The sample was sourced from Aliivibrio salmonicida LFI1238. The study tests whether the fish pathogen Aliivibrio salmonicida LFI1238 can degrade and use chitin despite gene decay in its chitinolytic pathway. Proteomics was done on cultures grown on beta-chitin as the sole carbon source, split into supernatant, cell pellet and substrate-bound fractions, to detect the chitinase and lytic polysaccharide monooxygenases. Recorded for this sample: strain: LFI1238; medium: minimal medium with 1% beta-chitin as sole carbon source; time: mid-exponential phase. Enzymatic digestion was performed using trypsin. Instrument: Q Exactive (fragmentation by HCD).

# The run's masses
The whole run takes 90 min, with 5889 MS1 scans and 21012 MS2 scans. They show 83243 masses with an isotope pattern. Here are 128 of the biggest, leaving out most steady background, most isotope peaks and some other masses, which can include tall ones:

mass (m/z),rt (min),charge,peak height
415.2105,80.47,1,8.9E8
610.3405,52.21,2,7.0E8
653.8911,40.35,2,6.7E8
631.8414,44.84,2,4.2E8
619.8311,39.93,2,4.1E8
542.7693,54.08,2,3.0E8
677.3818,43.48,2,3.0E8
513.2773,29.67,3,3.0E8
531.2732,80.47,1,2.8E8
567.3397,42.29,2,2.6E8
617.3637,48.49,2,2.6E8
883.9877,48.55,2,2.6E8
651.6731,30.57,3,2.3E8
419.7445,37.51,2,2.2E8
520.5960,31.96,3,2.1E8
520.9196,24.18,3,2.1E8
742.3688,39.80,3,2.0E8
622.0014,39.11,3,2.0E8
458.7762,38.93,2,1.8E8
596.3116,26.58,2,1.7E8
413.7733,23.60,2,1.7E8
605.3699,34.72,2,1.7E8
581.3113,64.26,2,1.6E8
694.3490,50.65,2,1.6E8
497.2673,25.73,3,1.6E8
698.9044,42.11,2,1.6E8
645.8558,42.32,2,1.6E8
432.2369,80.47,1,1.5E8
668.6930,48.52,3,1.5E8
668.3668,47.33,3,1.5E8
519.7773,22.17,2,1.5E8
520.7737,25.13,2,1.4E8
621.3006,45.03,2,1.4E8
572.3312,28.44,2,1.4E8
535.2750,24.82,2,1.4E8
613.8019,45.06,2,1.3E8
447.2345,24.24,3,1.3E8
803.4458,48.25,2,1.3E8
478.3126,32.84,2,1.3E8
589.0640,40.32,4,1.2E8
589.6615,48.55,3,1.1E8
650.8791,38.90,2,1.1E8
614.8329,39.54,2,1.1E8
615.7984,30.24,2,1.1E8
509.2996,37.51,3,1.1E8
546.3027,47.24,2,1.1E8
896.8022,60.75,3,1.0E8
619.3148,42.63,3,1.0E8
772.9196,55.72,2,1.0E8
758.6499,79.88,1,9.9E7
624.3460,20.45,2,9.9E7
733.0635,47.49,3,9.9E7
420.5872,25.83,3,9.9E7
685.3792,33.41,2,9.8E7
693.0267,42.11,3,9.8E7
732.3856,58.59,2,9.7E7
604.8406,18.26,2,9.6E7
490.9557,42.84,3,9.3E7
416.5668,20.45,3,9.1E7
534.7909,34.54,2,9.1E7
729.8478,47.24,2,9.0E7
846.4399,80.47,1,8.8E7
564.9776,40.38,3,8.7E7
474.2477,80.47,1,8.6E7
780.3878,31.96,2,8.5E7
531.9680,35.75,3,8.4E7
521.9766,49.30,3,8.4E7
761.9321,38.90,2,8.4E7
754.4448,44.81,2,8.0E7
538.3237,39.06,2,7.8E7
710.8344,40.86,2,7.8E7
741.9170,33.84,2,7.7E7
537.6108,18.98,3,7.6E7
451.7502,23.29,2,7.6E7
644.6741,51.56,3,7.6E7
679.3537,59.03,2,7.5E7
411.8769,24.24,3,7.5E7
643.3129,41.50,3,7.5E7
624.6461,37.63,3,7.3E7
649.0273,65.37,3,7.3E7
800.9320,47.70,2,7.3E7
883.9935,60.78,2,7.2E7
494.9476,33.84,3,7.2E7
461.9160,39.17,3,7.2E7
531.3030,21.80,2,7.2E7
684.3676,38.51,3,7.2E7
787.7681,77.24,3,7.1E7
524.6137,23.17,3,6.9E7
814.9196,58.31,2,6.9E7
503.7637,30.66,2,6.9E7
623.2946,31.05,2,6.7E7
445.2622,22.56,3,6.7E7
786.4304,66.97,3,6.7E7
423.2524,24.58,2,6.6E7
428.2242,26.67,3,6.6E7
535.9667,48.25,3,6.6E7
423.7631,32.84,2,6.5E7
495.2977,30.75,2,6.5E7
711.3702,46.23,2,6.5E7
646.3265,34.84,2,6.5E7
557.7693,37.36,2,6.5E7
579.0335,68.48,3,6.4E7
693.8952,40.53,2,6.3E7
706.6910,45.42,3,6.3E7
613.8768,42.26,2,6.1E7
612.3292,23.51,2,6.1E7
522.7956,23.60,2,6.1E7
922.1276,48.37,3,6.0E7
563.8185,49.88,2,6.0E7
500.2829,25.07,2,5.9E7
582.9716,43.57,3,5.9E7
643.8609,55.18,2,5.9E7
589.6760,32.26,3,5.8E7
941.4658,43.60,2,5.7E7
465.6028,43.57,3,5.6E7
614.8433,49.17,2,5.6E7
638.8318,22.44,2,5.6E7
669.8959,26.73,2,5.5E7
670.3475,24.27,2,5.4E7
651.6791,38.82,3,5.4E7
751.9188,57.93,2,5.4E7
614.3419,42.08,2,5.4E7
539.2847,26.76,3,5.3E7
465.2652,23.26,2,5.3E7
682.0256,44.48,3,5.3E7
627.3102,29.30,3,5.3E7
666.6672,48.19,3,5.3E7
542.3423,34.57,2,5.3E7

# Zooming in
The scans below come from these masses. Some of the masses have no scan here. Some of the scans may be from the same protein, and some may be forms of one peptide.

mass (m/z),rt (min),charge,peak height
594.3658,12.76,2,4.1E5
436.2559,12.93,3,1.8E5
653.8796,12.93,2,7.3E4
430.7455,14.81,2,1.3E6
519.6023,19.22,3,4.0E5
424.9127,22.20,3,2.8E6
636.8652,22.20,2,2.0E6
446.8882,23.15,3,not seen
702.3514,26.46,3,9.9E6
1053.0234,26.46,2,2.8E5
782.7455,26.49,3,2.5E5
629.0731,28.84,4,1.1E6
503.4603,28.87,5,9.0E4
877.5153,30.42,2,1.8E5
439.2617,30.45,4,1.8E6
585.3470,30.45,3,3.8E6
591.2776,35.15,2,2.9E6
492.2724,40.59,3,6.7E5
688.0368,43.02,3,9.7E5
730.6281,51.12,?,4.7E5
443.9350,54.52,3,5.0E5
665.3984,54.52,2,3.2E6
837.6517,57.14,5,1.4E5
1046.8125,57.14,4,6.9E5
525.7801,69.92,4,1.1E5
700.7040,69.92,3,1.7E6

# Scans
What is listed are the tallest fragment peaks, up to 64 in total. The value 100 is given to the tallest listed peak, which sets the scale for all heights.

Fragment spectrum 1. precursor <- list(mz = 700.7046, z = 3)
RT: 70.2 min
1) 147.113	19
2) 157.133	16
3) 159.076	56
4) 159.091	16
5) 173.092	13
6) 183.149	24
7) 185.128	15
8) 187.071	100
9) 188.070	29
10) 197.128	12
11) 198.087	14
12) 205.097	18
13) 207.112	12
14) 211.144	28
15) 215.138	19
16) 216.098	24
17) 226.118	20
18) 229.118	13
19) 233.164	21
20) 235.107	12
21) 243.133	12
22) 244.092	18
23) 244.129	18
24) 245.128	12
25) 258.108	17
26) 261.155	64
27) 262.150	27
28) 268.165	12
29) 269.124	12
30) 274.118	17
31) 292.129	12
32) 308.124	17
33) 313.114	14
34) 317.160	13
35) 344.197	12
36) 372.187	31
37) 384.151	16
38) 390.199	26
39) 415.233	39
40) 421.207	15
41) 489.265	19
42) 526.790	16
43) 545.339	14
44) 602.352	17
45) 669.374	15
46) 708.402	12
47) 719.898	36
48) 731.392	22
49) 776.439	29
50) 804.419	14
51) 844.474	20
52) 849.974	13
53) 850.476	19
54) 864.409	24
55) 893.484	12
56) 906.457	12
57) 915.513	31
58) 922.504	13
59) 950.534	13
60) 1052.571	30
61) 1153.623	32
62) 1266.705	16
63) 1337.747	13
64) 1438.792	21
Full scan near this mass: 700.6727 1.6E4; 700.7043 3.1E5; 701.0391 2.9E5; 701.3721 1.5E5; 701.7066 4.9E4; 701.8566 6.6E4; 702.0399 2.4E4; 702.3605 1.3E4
Proposed sequence: ADAGSFITALTHAIELVENK - 99%
Source protein: 4-hydroxythreonine-4-phosphate dehydrogenase (pdxA, B6EL49)
Interpreted peaks: 147.113: y1, 157.133: internal-AL-CO, 159.076: a2, 173.092: internal-TA, 185.128: internal-AL, 187.071: b2, 197.128: internal-IT-H2O, 198.087: internal-AGS-H2O, 207.112: internal-SF-CO, 215.138: internal-IT, 216.098: internal-AGS, 229.118: internal-VE, 235.107: internal-SF, 243.133: internal-IE, 244.092: internal-EN, 244.129: y2-NH3, 258.108: b3, 261.155: y2, 274.118: internal-GSF-H2O, 292.129: internal-GSF, 372.187: y3-H2O, 384.151: b5-H2O, 390.199: y3, 489.265: y4, 526.790: y9(2+), 602.352: y5, 669.374: y12(2+), 719.898: y13(2+), 731.392: y6, 776.439: y14(2+), 844.474: y7, 849.974: y15(2+), 850.476: y15(2+) M+1, 893.484: y16(2+), 915.513: y8, 1052.571: y9, 1153.623: y10, 1266.705: y11, 1337.747: y12, 1438.792: y13

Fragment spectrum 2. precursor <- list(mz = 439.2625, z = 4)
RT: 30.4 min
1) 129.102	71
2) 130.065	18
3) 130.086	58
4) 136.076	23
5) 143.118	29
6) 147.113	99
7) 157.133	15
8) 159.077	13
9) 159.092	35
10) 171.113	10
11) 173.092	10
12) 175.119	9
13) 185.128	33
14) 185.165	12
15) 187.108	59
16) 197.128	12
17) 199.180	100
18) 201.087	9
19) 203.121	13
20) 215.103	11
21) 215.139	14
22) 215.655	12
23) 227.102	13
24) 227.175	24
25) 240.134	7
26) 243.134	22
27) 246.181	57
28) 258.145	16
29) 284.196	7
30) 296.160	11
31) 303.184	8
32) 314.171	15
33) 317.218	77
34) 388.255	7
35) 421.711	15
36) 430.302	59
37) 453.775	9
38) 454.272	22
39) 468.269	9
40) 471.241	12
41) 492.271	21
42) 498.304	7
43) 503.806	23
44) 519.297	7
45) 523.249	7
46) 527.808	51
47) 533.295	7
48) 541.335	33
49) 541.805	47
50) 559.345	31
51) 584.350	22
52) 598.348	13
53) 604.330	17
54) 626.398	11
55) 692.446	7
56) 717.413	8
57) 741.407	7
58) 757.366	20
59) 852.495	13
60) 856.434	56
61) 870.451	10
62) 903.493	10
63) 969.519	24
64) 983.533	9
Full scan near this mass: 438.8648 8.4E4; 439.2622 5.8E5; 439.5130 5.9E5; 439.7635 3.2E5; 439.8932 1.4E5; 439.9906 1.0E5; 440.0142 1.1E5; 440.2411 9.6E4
Proposed sequence: LIDRKPEMVIELAVK - 99%
Source protein: Large ribosomal subunit protein uL13 (rplM, B6ELJ5)
Interpreted peaks: 129.102: y1-H2O, 130.086: y1-NH3, 143.118: internal-AV-CO, 147.113: y1, 157.133: internal-LA-CO, 171.113: internal-AV, 185.128: internal-LA, 199.180: a2, 215.139: internal-IE-CO, 215.655: y4(2+), 227.102: internal-PE, 227.175: b2, 243.134: internal-IE, 246.181: y2, 284.196: internal-LAV, 296.160: internal-ELA-H2O, 314.171: internal-ELA, 317.218: y3, 430.302: y4, 492.271: b8(2+), 498.304: b4, 533.295: b9-NH3(2+), 541.335: y5-H2O, 541.805: b9(2+), 559.345: y5, 598.348: b10(2+), 626.398: b5, 852.495: b7, 983.533: b8

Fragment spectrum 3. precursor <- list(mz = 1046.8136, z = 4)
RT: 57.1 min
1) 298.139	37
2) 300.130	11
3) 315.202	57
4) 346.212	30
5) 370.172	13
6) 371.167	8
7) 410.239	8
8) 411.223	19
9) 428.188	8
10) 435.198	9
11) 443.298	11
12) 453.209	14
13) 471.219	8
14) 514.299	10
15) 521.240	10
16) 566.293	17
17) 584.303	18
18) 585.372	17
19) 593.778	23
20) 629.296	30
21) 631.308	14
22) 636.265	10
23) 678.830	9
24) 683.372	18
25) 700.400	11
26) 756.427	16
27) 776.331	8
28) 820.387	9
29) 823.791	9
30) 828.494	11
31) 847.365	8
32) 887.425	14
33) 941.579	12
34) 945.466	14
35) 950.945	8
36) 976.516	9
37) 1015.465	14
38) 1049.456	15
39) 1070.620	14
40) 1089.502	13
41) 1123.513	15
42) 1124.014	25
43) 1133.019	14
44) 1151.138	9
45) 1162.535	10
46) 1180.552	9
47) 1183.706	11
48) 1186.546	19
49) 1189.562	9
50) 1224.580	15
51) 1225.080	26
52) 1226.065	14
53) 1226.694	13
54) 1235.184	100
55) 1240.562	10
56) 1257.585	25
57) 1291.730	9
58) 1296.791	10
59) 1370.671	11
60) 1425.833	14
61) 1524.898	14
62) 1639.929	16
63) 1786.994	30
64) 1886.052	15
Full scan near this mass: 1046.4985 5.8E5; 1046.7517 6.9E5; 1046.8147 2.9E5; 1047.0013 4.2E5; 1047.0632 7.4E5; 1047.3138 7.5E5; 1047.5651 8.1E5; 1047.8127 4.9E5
Proposed sequence: FVVPAELGYGAQGNQAIPANSTLVFDVELLEIKDAAKPAK - 99%
Source protein: Peptidyl-prolyl cis-trans isomerase (fkpA, B6EPR0)
Interpreted peaks: 298.139: internal-PAE, 300.130: internal-QGN, 315.202: y3, 346.212: b3, 370.172: internal-PANS, 371.167: internal-AQGN, 410.239: internal-QAIP, 411.223: internal-PAEL, 428.188: internal-QGNQ, 443.298: y4, 471.219: internal-PANST, 514.299: b5, 584.303: internal-PANSTL, 585.372: y6, 631.308: internal-PAELGY, 683.372: y7-NH3, 700.400: y7, 756.427: b7, 823.791: y23(3+), 828.494: y8, 941.579: y9, 976.516: b9, 1070.620: y10, 1151.138: y21(2+), 1183.706: y11, 1235.184: y23(2+), 1291.730: y24(2+), 1296.791: y12, 1425.833: y13, 1524.898: y14, 1639.929: y15, 1786.994: y16, 1886.052: y17
Probable co-eluting peptide: VMVTSHLGRPTEGEYNEEFSLAPVVNYLNDALDC[+57.0215]DVK (4+), giving 521.240: y4, 636.265: y5, 820.387: y7, 1049.456: y9, 1162.535: y10

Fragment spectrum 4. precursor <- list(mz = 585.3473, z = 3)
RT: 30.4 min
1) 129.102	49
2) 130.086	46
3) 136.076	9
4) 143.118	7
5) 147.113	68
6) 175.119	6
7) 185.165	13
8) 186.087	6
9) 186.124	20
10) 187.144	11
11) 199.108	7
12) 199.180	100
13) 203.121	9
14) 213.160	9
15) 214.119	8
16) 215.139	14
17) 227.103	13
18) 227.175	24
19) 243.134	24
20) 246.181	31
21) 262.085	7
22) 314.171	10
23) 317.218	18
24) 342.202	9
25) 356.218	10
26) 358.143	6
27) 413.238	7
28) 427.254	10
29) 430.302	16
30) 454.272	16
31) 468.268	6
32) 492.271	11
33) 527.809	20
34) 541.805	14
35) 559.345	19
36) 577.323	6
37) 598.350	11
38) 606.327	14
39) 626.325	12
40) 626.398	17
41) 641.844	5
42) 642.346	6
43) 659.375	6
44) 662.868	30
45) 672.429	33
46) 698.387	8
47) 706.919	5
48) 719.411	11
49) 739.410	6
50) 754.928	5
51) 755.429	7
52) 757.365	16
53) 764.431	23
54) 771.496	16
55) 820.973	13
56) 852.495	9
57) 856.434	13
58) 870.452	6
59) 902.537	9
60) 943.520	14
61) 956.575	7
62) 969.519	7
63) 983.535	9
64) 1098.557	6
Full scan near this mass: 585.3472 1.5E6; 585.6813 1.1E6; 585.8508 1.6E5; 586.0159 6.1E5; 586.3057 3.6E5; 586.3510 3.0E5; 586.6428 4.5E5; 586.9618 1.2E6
The same neutral mass as scan 2, in a different charge state and at about the same time. Shared peaks include scan 2's b8(2+), b9(2+), b10(2+), y1, y2, y3, y4 and y5.
Proposed sequence: LIDRKPEMVIELAVK - 99%
Source protein: Large ribosomal subunit protein uL13 (rplM, B6ELJ5)
Interpreted peaks: 129.102: y1-H2O, 130.086: y1-NH3, 147.113: y1, 185.165: internal-VI-CO, 199.108: internal-PE-CO, 199.180: a2, 213.160: internal-VI, 215.139: internal-IE-CO, 227.103: internal-PE, 227.175: b2, 243.134: internal-IE, 246.181: y2, 314.171: internal-ELA, 317.218: y3, 342.202: b3, 356.218: internal-IEL, 358.143: internal-PEM, 413.238: internal-ELAV, 427.254: internal-IELA, 430.302: y4, 492.271: b8(2+), 541.805: b9(2+), 559.345: y5, 598.350: b10(2+), 626.398: b5, 662.868: b11(2+), 672.429: y6, 706.919: y12(2+), 719.411: b12(2+), 754.928: b13(2+), 755.429: y13-H2O(2+), 764.431: y13(2+), 771.496: y7, 820.973: y14(2+), 852.495: b7, 902.537: y8, 983.535: b8

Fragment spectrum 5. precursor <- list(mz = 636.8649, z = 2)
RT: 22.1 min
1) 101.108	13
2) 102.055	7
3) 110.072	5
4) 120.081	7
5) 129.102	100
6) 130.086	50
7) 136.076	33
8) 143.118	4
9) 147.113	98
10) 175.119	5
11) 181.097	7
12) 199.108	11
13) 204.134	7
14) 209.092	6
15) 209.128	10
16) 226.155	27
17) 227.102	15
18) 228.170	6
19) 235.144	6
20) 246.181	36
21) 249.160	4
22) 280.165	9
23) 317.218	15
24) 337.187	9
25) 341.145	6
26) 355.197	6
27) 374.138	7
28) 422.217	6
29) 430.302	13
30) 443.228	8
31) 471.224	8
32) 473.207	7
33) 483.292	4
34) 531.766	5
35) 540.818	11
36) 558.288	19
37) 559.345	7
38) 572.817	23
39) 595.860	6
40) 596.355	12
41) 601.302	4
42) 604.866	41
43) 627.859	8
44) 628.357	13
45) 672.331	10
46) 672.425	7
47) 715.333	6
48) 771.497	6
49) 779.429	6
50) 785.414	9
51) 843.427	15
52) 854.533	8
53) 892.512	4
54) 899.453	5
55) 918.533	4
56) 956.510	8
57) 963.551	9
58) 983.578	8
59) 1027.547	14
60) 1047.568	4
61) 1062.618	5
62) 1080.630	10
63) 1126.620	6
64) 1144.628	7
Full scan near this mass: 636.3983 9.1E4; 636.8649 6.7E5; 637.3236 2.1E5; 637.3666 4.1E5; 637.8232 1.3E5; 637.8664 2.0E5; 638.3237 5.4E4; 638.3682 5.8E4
Relative to scan 4, the neutral mass is about 481.30 Da lighter. Recurring here: scan 4's y1, y2, y3, y4, y5, y6 and y7. Moved by the same mass, divided by the ion's charge: that scan's b11(2+) to 422.217 (b7(2+) here).
Proposed sequence: KPEM[+15.9949]VIELAVK - 99%
Source protein: Large ribosomal subunit protein uL13 (rplM, B6ELJ5)
Interpreted peaks: 101.108: a1, 102.055: imm(E), 129.102: y1-H2O, 130.086: y1-NH3, 147.113: y1, 199.108: internal-PE-CO, 209.092: internal-PE-H2O, 209.128: b2-NH3, 226.155: b2, 227.102: internal-PE, 228.170: y2-H2O, 246.181: y2, 317.218: y3, 337.187: b3-H2O, 355.197: b3, 374.138: internal-PEM[+15.9949], 422.217: b7(2+), 430.302: y4, 473.207: internal-PEM[+15.9949]V, 540.818: y10-CH4SO(2+), 559.345: y5, 572.817: y10(2+), 601.302: b5, 604.866: parent-CH4SO(2+), 627.859: parent-H2O(2+), 628.357: parent-NH3(2+), 672.425: y6, 715.333: internal-PEM[+15.9949]VIE, 771.497: y7, 779.429: b7-CH4SO, 843.427: b7, 854.533: y8-CH4SO, 892.512: b8-CH4SO, 918.533: y8, 956.510: b8, 963.551: b9-CH4SO, 983.578: y9-CH4SO, 1027.547: b9, 1047.568: y9, 1062.618: b10-CH4SO, 1080.630: y10-CH4SO, 1126.620: b10, 1144.628: y10

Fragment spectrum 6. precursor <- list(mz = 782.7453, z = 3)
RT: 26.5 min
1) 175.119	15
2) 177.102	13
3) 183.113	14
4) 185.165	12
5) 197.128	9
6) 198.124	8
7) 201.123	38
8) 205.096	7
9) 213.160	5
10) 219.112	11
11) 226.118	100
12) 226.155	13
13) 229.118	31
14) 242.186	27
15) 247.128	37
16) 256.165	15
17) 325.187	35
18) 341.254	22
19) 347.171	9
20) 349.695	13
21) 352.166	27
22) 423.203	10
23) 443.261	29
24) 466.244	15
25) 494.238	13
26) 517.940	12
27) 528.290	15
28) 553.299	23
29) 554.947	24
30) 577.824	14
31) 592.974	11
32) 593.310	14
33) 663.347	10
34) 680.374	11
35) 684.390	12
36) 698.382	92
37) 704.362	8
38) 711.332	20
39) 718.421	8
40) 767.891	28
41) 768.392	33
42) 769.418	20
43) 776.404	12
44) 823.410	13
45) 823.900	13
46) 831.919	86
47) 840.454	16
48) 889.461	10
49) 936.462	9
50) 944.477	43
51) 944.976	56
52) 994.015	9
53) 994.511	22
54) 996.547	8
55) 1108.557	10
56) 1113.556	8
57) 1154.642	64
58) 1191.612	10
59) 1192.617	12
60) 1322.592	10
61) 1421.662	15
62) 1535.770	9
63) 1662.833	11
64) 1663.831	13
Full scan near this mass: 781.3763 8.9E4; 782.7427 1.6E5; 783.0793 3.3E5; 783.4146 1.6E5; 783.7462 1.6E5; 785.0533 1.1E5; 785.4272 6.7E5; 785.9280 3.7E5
Proposed sequence: LKVYAGVEHNHSAQQPQVLDI - 90%
Source protein: Large ribosomal subunit protein uL13 (rplM, B6ELJ5)
Interpreted peaks: 229.118: y2-H2O, 242.186: b2, 247.128: y2, 325.187: internal-PQV, 341.254: b3, 553.299: internal-PQVLD, 684.390: y6, 767.891: b14(2+), 768.392: b14(2+) M+1, 823.410: b15-NH3(2+), 831.919: b15(2+), 944.477: b17(2+), 944.976: b17(2+) M+1, 994.015: b18(2+), 994.511: y9-NH3, 1108.557: y20-NH3(2+), 1662.833: b15, 1663.831: b15 M+1

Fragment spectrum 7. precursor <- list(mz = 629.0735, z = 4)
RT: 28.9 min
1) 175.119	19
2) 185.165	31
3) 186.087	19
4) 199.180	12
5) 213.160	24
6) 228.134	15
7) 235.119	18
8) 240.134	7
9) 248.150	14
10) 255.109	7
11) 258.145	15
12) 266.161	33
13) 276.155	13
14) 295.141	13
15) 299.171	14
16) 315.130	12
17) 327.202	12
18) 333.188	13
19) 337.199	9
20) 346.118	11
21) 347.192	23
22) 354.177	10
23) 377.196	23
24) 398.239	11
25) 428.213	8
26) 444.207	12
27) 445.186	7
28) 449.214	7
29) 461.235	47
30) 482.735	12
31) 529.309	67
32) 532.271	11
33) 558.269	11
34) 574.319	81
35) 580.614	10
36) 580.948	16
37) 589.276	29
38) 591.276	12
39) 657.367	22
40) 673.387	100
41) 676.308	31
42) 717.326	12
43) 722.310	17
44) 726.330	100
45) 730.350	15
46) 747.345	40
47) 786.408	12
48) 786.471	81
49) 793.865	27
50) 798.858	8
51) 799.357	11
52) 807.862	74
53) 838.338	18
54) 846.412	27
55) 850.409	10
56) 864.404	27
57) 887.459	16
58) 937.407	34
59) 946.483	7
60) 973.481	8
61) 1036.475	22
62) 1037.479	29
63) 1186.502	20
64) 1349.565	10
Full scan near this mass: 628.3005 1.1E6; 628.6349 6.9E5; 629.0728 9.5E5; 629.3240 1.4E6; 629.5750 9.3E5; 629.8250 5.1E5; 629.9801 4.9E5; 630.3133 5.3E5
Proposed sequence: HKAEYTPHVDTGDYIIVINAEK - 99%
Source protein: Large ribosomal subunit protein uL13 (rplM, B6ELJ5)
Interpreted peaks: 185.165: internal-IV-CO, 213.160: internal-IV, 228.134: internal-IN, 235.119: internal-PH, 248.150: b2-H2O, 258.145: y2-H2O, 266.161: b2, 276.155: y2, 299.171: internal-INA, 315.130: internal-NAE, 327.202: internal-VIN, 337.199: b3, 347.192: y3, 398.239: internal-VINA, 428.213: internal-INAE, 444.207: y4-NH3, 449.214: b4-NH3, 461.235: y4, 482.735: b8(2+), 532.271: b9(2+), 574.319: y5, 673.387: y6, 717.326: b13-H2O(2+), 726.330: b13(2+), 730.350: b6, 786.471: y7, 798.858: b14-H2O(2+), 799.357: b14-H2O(2+) M+1, 807.862: b14(2+), 864.404: b15(2+)
Probable co-eluting peptide: NAC[+57.0215]VLLNDTTEQPVGTR (3+), giving 175.119: y1, 186.087: b2, 333.188: y3, 346.118: b3, 445.186: b4, 529.309: y5, 558.269: b5, 657.367: y6, 786.408: y7, 887.459: y8

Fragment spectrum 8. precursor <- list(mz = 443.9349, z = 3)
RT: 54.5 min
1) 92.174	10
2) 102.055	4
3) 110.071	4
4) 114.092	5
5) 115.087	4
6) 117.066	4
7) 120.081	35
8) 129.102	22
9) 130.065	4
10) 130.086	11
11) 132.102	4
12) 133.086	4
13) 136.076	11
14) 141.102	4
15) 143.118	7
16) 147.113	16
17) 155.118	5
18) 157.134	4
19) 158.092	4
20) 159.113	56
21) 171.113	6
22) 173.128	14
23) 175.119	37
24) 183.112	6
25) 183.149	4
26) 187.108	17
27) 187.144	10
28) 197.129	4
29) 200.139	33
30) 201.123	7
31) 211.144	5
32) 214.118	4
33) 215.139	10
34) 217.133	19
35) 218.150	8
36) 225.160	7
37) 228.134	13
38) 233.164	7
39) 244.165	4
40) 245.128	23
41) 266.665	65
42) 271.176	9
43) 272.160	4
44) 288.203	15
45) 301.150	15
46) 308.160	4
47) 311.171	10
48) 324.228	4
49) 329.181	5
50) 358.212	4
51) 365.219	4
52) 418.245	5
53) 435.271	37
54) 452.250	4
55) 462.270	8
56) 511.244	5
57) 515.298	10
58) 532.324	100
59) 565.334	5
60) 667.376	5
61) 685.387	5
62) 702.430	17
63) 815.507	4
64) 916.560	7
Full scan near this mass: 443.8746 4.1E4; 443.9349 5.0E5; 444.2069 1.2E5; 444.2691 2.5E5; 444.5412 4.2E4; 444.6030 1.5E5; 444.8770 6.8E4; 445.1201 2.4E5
Proposed sequence: SVNITLGLPFIR - 99%
Source protein: 4-hydroxythreonine-4-phosphate dehydrogenase (pdxA, B6EL49)
Interpreted peaks: 120.081: imm(F), 143.118: internal-LG-CO, 158.092: y1-NH3, 159.113: a2, 171.113: internal-LG, 175.119: y1, 183.149: internal-LP-CO, 187.108: b2, 187.144: internal-IT-CO, 197.129: internal-IT-H2O, 200.139: internal-NI-CO, 211.144: internal-LP, 214.118: internal-VN, 215.139: internal-IT, 217.133: internal-PF-CO, 228.134: internal-NI, 245.128: internal-PF, 266.665: y4(2+), 271.176: y2-NH3, 272.160: internal-TLG, 288.203: y2, 301.150: b3, 311.171: internal-NIT-H2O, 329.181: internal-NIT, 358.212: internal-LPF, 418.245: y3-NH3, 435.271: y3, 515.298: y4-NH3, 532.324: y4, 667.376: b7-H2O, 685.387: b7, 702.430: y6, 815.507: y7, 916.560: y8

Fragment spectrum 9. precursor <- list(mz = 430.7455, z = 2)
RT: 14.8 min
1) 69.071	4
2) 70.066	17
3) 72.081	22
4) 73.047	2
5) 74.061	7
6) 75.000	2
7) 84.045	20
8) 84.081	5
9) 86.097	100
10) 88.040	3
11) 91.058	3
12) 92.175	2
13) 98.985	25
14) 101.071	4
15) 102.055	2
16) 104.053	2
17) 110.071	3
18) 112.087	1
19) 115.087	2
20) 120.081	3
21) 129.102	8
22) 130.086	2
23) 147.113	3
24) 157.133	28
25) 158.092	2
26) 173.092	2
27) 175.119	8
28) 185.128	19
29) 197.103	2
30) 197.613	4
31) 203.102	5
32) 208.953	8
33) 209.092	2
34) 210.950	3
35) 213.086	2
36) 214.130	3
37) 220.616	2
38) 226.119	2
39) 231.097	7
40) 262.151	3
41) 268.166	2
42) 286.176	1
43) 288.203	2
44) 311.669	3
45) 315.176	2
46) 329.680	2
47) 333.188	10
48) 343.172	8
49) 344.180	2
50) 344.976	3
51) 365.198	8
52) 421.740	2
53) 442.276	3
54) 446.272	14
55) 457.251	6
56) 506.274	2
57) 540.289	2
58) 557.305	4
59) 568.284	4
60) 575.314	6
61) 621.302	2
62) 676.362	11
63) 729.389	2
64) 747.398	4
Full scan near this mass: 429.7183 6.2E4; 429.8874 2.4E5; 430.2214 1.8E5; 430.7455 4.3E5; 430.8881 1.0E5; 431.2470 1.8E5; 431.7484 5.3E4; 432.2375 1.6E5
Proposed sequence: IATEIASR - 99%
Source protein: Large ribosomal subunit protein uL13 (rplM, B6ELJ5)
Interpreted peaks: 74.061: imm(T), 84.045: imm(E-H2O), 86.097: imm(L/I), 102.055: imm(E), 112.087: imm(R-NH3), 157.133: a2, 158.092: y1-NH3, 173.092: internal-AT, 175.119: y1, 185.128: b2, 203.102: internal-TE-CO, 213.086: internal-TE-H2O, 231.097: internal-TE, 262.151: y2, 268.166: b3-H2O, 286.176: b3, 315.176: y3-H2O, 329.680: y6-H2O(2+), 333.188: y3, 344.180: internal-TEI, 365.198: y7-H2O(2+), 421.740: parent-H2O(2+), 446.272: y4, 557.305: y5-H2O, 575.314: y5, 676.362: y6, 729.389: y7-H2O, 747.398: y7
Probable co-eluting peptide: GREPQVDAM[+15.9949]LR (3+), giving 214.130: b2, 288.203: y2, 343.172: b3, 506.274: y4, 568.284: b5, 621.302: y5

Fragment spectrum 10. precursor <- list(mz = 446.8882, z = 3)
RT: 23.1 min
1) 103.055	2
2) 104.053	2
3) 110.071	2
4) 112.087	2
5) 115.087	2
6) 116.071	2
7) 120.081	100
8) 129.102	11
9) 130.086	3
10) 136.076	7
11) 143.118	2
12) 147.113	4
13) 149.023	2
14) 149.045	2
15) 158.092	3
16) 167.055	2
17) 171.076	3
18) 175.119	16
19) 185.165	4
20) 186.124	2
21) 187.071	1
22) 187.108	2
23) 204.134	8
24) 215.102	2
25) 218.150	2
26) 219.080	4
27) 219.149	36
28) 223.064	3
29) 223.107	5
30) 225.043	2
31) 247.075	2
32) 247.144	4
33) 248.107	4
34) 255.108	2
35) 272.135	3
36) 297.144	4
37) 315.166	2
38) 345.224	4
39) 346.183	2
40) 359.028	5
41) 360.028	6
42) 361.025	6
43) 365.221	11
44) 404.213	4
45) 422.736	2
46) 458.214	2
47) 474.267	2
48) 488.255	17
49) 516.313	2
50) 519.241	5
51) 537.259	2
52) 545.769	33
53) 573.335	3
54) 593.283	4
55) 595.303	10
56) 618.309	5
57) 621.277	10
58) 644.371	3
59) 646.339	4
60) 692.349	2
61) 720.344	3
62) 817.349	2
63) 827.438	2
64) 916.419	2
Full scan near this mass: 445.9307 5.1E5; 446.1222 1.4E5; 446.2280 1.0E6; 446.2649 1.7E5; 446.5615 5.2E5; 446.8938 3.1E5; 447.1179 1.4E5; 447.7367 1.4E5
Proposed sequence: RDWYVVDAEGK picked at isotope +1 - 90%
Source protein: Large ribosomal subunit protein uL13 (rplM, B6ELJ5)
Interpreted peaks: 112.087: imm(R-NH3), 129.102: y1-H2O, 130.086: y1-NH3, 136.076: imm(Y), 147.113: y1, 186.124: y2-H2O, 187.108: y2-NH3, 204.134: y2, 255.108: b2-NH3, 272.135: b2, 315.166: y3-H2O, 404.213: y4, 458.214: b3, 519.241: y5, 593.283: a4, 618.309: y6, 621.277: b4, 692.349: a5, 720.344: b5

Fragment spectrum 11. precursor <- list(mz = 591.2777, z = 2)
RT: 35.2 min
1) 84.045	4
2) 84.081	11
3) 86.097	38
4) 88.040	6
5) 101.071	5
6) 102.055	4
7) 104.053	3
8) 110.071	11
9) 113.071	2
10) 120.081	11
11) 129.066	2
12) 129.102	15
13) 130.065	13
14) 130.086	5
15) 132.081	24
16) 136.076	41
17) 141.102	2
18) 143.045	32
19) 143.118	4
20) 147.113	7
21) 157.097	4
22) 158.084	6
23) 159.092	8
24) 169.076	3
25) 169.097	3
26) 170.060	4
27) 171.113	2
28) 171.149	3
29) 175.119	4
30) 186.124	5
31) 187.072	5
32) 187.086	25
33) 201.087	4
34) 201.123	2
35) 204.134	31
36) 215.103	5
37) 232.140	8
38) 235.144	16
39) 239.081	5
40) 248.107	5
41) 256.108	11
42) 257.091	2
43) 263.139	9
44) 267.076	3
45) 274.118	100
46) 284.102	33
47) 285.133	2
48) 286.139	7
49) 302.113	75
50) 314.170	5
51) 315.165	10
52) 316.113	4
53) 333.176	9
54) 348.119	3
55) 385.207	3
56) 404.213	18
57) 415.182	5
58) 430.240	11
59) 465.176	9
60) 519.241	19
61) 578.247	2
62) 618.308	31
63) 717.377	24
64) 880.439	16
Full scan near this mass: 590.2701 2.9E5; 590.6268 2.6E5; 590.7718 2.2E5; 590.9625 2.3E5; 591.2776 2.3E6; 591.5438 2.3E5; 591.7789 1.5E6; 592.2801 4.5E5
Proposed sequence: DWYVVDAEGK - 99%
Source protein: Large ribosomal subunit protein uL13 (rplM, B6ELJ5)
Interpreted peaks: 84.045: imm(E-H2O), 84.081: imm(K-NH3), 88.040: a1, 102.055: imm(E), 129.102: y1-H2O, 130.086: y1-NH3, 136.076: imm(Y), 147.113: y1, 159.092: imm(W), 186.124: y2-H2O, 187.072: internal-DA, 201.087: internal-AE, 204.134: y2, 215.103: internal-VD, 235.144: internal-YV-CO, 263.139: internal-YV, 274.118: a2, 284.102: b2-H2O, 286.139: internal-VDA, 302.113: b2, 314.170: internal-VVD, 315.165: y3-H2O, 316.113: internal-DAE, 333.176: y3, 385.207: internal-VVDA, 404.213: y4, 415.182: internal-VDAE, 465.176: b3, 519.241: y5, 618.308: y6, 717.377: y7, 880.439: y8

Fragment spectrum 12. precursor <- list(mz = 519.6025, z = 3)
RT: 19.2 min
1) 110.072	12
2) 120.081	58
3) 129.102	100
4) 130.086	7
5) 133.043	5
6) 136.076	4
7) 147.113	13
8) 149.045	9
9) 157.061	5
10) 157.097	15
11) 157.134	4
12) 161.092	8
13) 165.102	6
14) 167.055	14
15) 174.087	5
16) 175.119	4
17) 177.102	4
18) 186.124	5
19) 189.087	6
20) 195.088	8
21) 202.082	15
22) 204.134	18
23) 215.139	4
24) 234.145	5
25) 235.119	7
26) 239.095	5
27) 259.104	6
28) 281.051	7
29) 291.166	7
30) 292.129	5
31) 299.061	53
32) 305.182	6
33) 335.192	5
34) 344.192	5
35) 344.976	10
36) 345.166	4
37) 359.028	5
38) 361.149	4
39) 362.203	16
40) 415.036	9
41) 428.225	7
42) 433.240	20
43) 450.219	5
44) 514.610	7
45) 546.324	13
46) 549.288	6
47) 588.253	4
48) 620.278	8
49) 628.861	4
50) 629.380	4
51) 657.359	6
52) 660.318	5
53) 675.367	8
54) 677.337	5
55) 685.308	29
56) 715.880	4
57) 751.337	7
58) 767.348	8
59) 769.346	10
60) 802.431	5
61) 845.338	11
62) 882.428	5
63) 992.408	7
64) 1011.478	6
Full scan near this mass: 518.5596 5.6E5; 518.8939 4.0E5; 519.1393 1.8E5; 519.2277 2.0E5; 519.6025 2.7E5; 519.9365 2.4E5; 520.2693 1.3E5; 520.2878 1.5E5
Proposed sequence: TSVDHGTALELAGTGK - 99%
Source protein: 4-hydroxythreonine-4-phosphate dehydrogenase (pdxA, B6EL49)
Interpreted peaks: 110.072: imm(H), 129.102: y1-H2O, 130.086: y1-NH3, 147.113: y1, 161.092: a2, 186.124: y2-H2O, 189.087: b2, 204.134: y2, 305.182: y3, 344.192: y4-H2O, 362.203: y4, 433.240: y5, 546.324: y6, 657.359: y7-H2O, 675.367: y7, 677.337: b14(2+), 751.337: b8-H2O, 769.346: b8, 882.428: b9, 1011.478: b10
Probable co-eluting peptide: GVNSGFFC[+57.0215]PC[+57.0215]HGSK (3+), giving 157.097: b2, 234.145: y2, 291.166: y3, 428.225: y4, 588.253: y5, 685.308: y6, 845.338: y7, 992.408: y8

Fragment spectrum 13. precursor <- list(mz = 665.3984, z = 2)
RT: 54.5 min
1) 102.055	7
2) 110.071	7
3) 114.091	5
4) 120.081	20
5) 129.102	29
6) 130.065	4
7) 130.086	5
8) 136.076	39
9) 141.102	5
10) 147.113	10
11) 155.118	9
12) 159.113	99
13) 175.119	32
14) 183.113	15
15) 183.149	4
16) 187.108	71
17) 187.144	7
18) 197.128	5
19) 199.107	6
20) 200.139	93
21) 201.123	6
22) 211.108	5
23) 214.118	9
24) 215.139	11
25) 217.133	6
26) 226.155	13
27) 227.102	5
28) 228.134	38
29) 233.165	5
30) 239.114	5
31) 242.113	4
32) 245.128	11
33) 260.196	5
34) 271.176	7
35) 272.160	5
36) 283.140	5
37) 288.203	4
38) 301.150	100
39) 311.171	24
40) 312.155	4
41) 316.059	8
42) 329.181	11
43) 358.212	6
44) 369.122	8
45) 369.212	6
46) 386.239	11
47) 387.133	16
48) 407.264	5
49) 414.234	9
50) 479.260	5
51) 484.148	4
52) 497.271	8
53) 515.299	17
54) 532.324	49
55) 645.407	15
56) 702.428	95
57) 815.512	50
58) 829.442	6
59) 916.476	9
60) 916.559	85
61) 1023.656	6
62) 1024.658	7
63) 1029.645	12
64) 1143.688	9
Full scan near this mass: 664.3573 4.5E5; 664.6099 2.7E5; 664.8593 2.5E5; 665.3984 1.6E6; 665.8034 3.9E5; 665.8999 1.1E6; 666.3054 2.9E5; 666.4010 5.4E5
The same neutral mass as scan 8, at another charge and at about the same time. Recurring here: scan 8's b2, b3, y1, y2, y4, y6, y7 and y8.
Proposed sequence: SVNITLGLPFIR - 99%
Source protein: 4-hydroxythreonine-4-phosphate dehydrogenase (pdxA, B6EL49)
Interpreted peaks: 120.081: imm(F), 159.113: a2, 175.119: y1, 187.108: b2, 187.144: internal-IT-CO, 197.128: internal-IT-H2O, 200.139: internal-NI-CO, 214.118: internal-VN, 215.139: internal-IT, 217.133: internal-PF-CO, 228.134: internal-NI, 245.128: internal-PF, 271.176: y2-NH3, 272.160: internal-TLG, 283.140: b3-H2O, 288.203: y2, 301.150: b3, 311.171: internal-NIT-H2O, 329.181: internal-NIT, 358.212: internal-LPF, 386.239: a4, 414.234: b4, 497.271: b5-H2O, 515.299: y4-NH3, 532.324: y4, 645.407: y5, 702.428: y6, 815.512: y7, 916.559: y8, 1029.645: y9, 1143.688: y10

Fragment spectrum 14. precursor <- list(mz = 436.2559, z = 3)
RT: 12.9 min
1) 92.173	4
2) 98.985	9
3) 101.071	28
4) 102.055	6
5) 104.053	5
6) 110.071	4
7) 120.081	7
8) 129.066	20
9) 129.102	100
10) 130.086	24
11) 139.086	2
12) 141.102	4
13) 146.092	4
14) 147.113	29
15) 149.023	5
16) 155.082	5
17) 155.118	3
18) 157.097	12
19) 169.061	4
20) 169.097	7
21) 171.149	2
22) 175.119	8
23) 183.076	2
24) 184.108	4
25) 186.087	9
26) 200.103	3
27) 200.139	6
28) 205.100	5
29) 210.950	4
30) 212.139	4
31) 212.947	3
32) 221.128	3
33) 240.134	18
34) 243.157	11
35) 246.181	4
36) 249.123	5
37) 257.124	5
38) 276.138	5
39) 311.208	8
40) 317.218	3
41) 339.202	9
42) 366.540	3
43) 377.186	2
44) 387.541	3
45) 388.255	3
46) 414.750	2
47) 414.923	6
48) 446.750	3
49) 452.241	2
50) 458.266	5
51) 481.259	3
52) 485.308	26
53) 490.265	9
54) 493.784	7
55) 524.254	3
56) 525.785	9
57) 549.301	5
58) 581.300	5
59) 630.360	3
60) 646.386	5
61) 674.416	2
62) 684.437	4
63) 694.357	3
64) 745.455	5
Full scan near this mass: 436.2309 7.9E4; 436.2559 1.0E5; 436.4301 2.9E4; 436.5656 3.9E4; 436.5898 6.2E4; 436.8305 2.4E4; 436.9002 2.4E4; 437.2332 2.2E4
Proposed sequence: M[+15.9949]KTFVAKPAAVK - 99%
Source protein: Large ribosomal subunit protein uL13 (rplM, B6ELJ5)
Interpreted peaks: 104.053: imm(M), 120.081: imm(F), 129.102: y1-H2O, 130.086: y1-NH3, 147.113: y1, 212.139: b2-CH4SO, 240.134: internal-PAA, 243.157: y5(2+), 246.181: y2, 276.138: b2, 317.218: y3, 339.202: internal-PAAV, 377.186: b3, 388.255: y4, 414.923: parent-CH4SO(3+), 485.308: y5, 524.254: b4, 630.360: b6-CH4SO, 684.437: y7, 694.357: b6

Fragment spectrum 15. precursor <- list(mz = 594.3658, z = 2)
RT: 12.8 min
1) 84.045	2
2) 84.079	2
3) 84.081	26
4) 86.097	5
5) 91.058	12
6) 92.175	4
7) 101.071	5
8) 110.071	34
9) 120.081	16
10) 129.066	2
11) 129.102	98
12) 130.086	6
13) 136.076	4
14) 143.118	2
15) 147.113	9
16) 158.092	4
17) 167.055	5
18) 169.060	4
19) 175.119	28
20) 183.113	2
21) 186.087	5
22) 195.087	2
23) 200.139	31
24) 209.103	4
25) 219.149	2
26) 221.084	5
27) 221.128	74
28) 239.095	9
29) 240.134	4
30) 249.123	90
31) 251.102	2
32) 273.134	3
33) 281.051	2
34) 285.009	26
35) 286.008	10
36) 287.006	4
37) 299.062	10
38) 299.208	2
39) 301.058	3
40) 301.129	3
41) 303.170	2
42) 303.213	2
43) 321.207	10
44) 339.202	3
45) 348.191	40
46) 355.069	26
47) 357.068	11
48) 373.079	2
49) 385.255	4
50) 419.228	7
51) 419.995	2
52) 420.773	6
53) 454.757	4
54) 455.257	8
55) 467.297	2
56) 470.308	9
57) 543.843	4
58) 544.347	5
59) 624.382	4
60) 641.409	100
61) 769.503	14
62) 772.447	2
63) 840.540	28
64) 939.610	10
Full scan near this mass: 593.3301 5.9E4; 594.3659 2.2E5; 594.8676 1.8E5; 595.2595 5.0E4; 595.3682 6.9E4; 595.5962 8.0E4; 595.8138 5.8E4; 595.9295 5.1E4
Proposed sequence: TFVAKPAAVKR - 99%
Source protein: Large ribosomal subunit protein uL13 (rplM, B6ELJ5)
Interpreted peaks: 84.081: imm(K-NH3), 120.081: imm(F), 158.092: y1-NH3, 175.119: y1, 200.139: internal-AK, 221.128: a2, 240.134: internal-PAA, 249.123: b2, 299.208: internal-VAK, 303.213: y2, 321.207: y6(2+), 339.202: internal-PAAV, 348.191: b3, 385.255: y7(2+), 419.228: b4, 420.773: y8(2+), 467.297: internal-PAAVK, 470.308: y9(2+), 543.843: y10(2+), 544.347: y10(2+) M+1, 624.382: y6-NH3, 641.409: y6, 769.503: y7, 840.540: y8, 939.610: y9

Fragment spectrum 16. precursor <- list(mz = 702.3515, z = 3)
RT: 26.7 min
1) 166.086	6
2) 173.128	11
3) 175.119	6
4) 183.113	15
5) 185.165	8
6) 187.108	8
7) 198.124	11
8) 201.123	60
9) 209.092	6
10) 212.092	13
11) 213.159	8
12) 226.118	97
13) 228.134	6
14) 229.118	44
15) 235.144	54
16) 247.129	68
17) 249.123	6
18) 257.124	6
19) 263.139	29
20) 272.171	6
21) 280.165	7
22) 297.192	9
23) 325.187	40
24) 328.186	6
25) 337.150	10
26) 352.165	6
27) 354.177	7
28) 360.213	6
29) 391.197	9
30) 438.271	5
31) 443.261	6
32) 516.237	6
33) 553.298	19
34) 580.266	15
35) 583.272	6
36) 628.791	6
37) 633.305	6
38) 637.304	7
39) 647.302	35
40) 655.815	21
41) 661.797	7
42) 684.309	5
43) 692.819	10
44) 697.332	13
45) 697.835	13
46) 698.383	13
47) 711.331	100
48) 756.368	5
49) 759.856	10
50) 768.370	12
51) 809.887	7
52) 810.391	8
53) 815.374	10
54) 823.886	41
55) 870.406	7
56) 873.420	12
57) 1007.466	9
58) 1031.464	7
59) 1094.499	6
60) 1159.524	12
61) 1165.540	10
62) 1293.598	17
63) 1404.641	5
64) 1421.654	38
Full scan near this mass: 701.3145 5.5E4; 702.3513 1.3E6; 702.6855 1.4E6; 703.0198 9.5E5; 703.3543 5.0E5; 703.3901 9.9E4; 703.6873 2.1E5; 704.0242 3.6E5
Compared with scan 6, this peptide measures about 241.18 Da lighter. Shared peaks include scan 6's y2. Shifted by that mass, divided by the ion's charge: scan 6's b14(2+) to 647.302 (b12(2+) here), b15 to 1421.654 (b13 here), b15(2+) to 711.331 (b13(2+) here), b17(2+) to 823.886 (b15(2+) here), b18(2+) to 873.420 (b16(2+) here).
Proposed sequence: VYAGVEHNHSAQQPQVLDI - 99%
Source protein: Large ribosomal subunit protein uL13 (rplM, B6ELJ5)
Interpreted peaks: 185.165: internal-VL-CO, 198.124: internal-QP-CO, 213.159: internal-VL, 226.118: internal-QP, 228.134: internal-QV, 229.118: y2-H2O, 235.144: a2, 247.129: y2, 257.124: internal-QQ, 263.139: b2, 325.187: internal-PQV, 328.186: internal-VLD, 354.177: internal-QQP, 360.213: y3, 391.197: b4, 438.271: internal-PQVL, 553.298: internal-PQVLD, 583.272: b11(2+), 647.302: b12(2+), 711.331: b13(2+), 756.368: b7, 759.856: b14(2+), 815.374: b15-NH3(2+), 823.886: b15(2+), 870.406: b8, 873.420: b16(2+), 1007.466: b9, 1094.499: b10, 1165.540: b11, 1293.598: b12, 1421.654: b13

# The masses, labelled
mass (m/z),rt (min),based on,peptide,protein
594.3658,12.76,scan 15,TFVAKPAAVKR,rplM
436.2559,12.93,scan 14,M[+15.9949]KTFVAKPAAVK,rplM
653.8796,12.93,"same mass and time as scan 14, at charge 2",M[+15.9949]KTFVAKPAAVK,rplM
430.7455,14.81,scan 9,IATEIASR,rplM
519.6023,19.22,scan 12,TSVDHGTALELAGTGK,pdxA
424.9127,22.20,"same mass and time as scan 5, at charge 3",KPEM[+15.9949]VIELAVK,rplM
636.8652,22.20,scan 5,KPEM[+15.9949]VIELAVK,rplM
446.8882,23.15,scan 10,RDWYVVDAEGK picked at isotope +1,rplM
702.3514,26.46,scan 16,VYAGVEHNHSAQQPQVLDI,rplM
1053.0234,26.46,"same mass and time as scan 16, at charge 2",VYAGVEHNHSAQQPQVLDI,rplM
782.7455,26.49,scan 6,LKVYAGVEHNHSAQQPQVLDI,rplM
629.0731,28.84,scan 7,HKAEYTPHVDTGDYIIVINAEK,rplM
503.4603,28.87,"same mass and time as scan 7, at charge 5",HKAEYTPHVDTGDYIIVINAEK,rplM
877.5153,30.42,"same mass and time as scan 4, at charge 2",LIDRKPEMVIELAVK,rplM
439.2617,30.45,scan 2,LIDRKPEMVIELAVK,rplM
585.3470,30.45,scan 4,LIDRKPEMVIELAVK,rplM
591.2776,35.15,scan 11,DWYVVDAEGK,rplM
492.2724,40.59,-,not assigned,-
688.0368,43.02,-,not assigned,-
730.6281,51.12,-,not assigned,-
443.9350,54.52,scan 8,SVNITLGLPFIR,pdxA
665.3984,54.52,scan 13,SVNITLGLPFIR,pdxA
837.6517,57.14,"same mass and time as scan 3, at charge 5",FVVPAELGYGAQGNQAIPANSTLVFDVELLEIKDAAKPAK,fkpA
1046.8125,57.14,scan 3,FVVPAELGYGAQGNQAIPANSTLVFDVELLEIKDAAKPAK,fkpA
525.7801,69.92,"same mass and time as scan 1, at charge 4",ADAGSFITALTHAIELVENK,pdxA
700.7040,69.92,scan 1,ADAGSFITALTHAIELVENK,pdxA

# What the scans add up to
- Scans 1, 8, 12 and 13: 3 peptides of 4-hydroxythreonine-4-phosphate dehydrogenase (pdxA, B6EL49). These scans cover residues 282-329 of its 329 residues.
- Scans 2, 4, 5, 6, 7, 9, 10, 11, 14, 15 and 16: 10 peptides of Large ribosomal subunit protein uL13 (rplM, B6ELJ5). These scans cover residues 1-23, 28-35, 40-61, 92-106 and 122-142 of its 142 residues.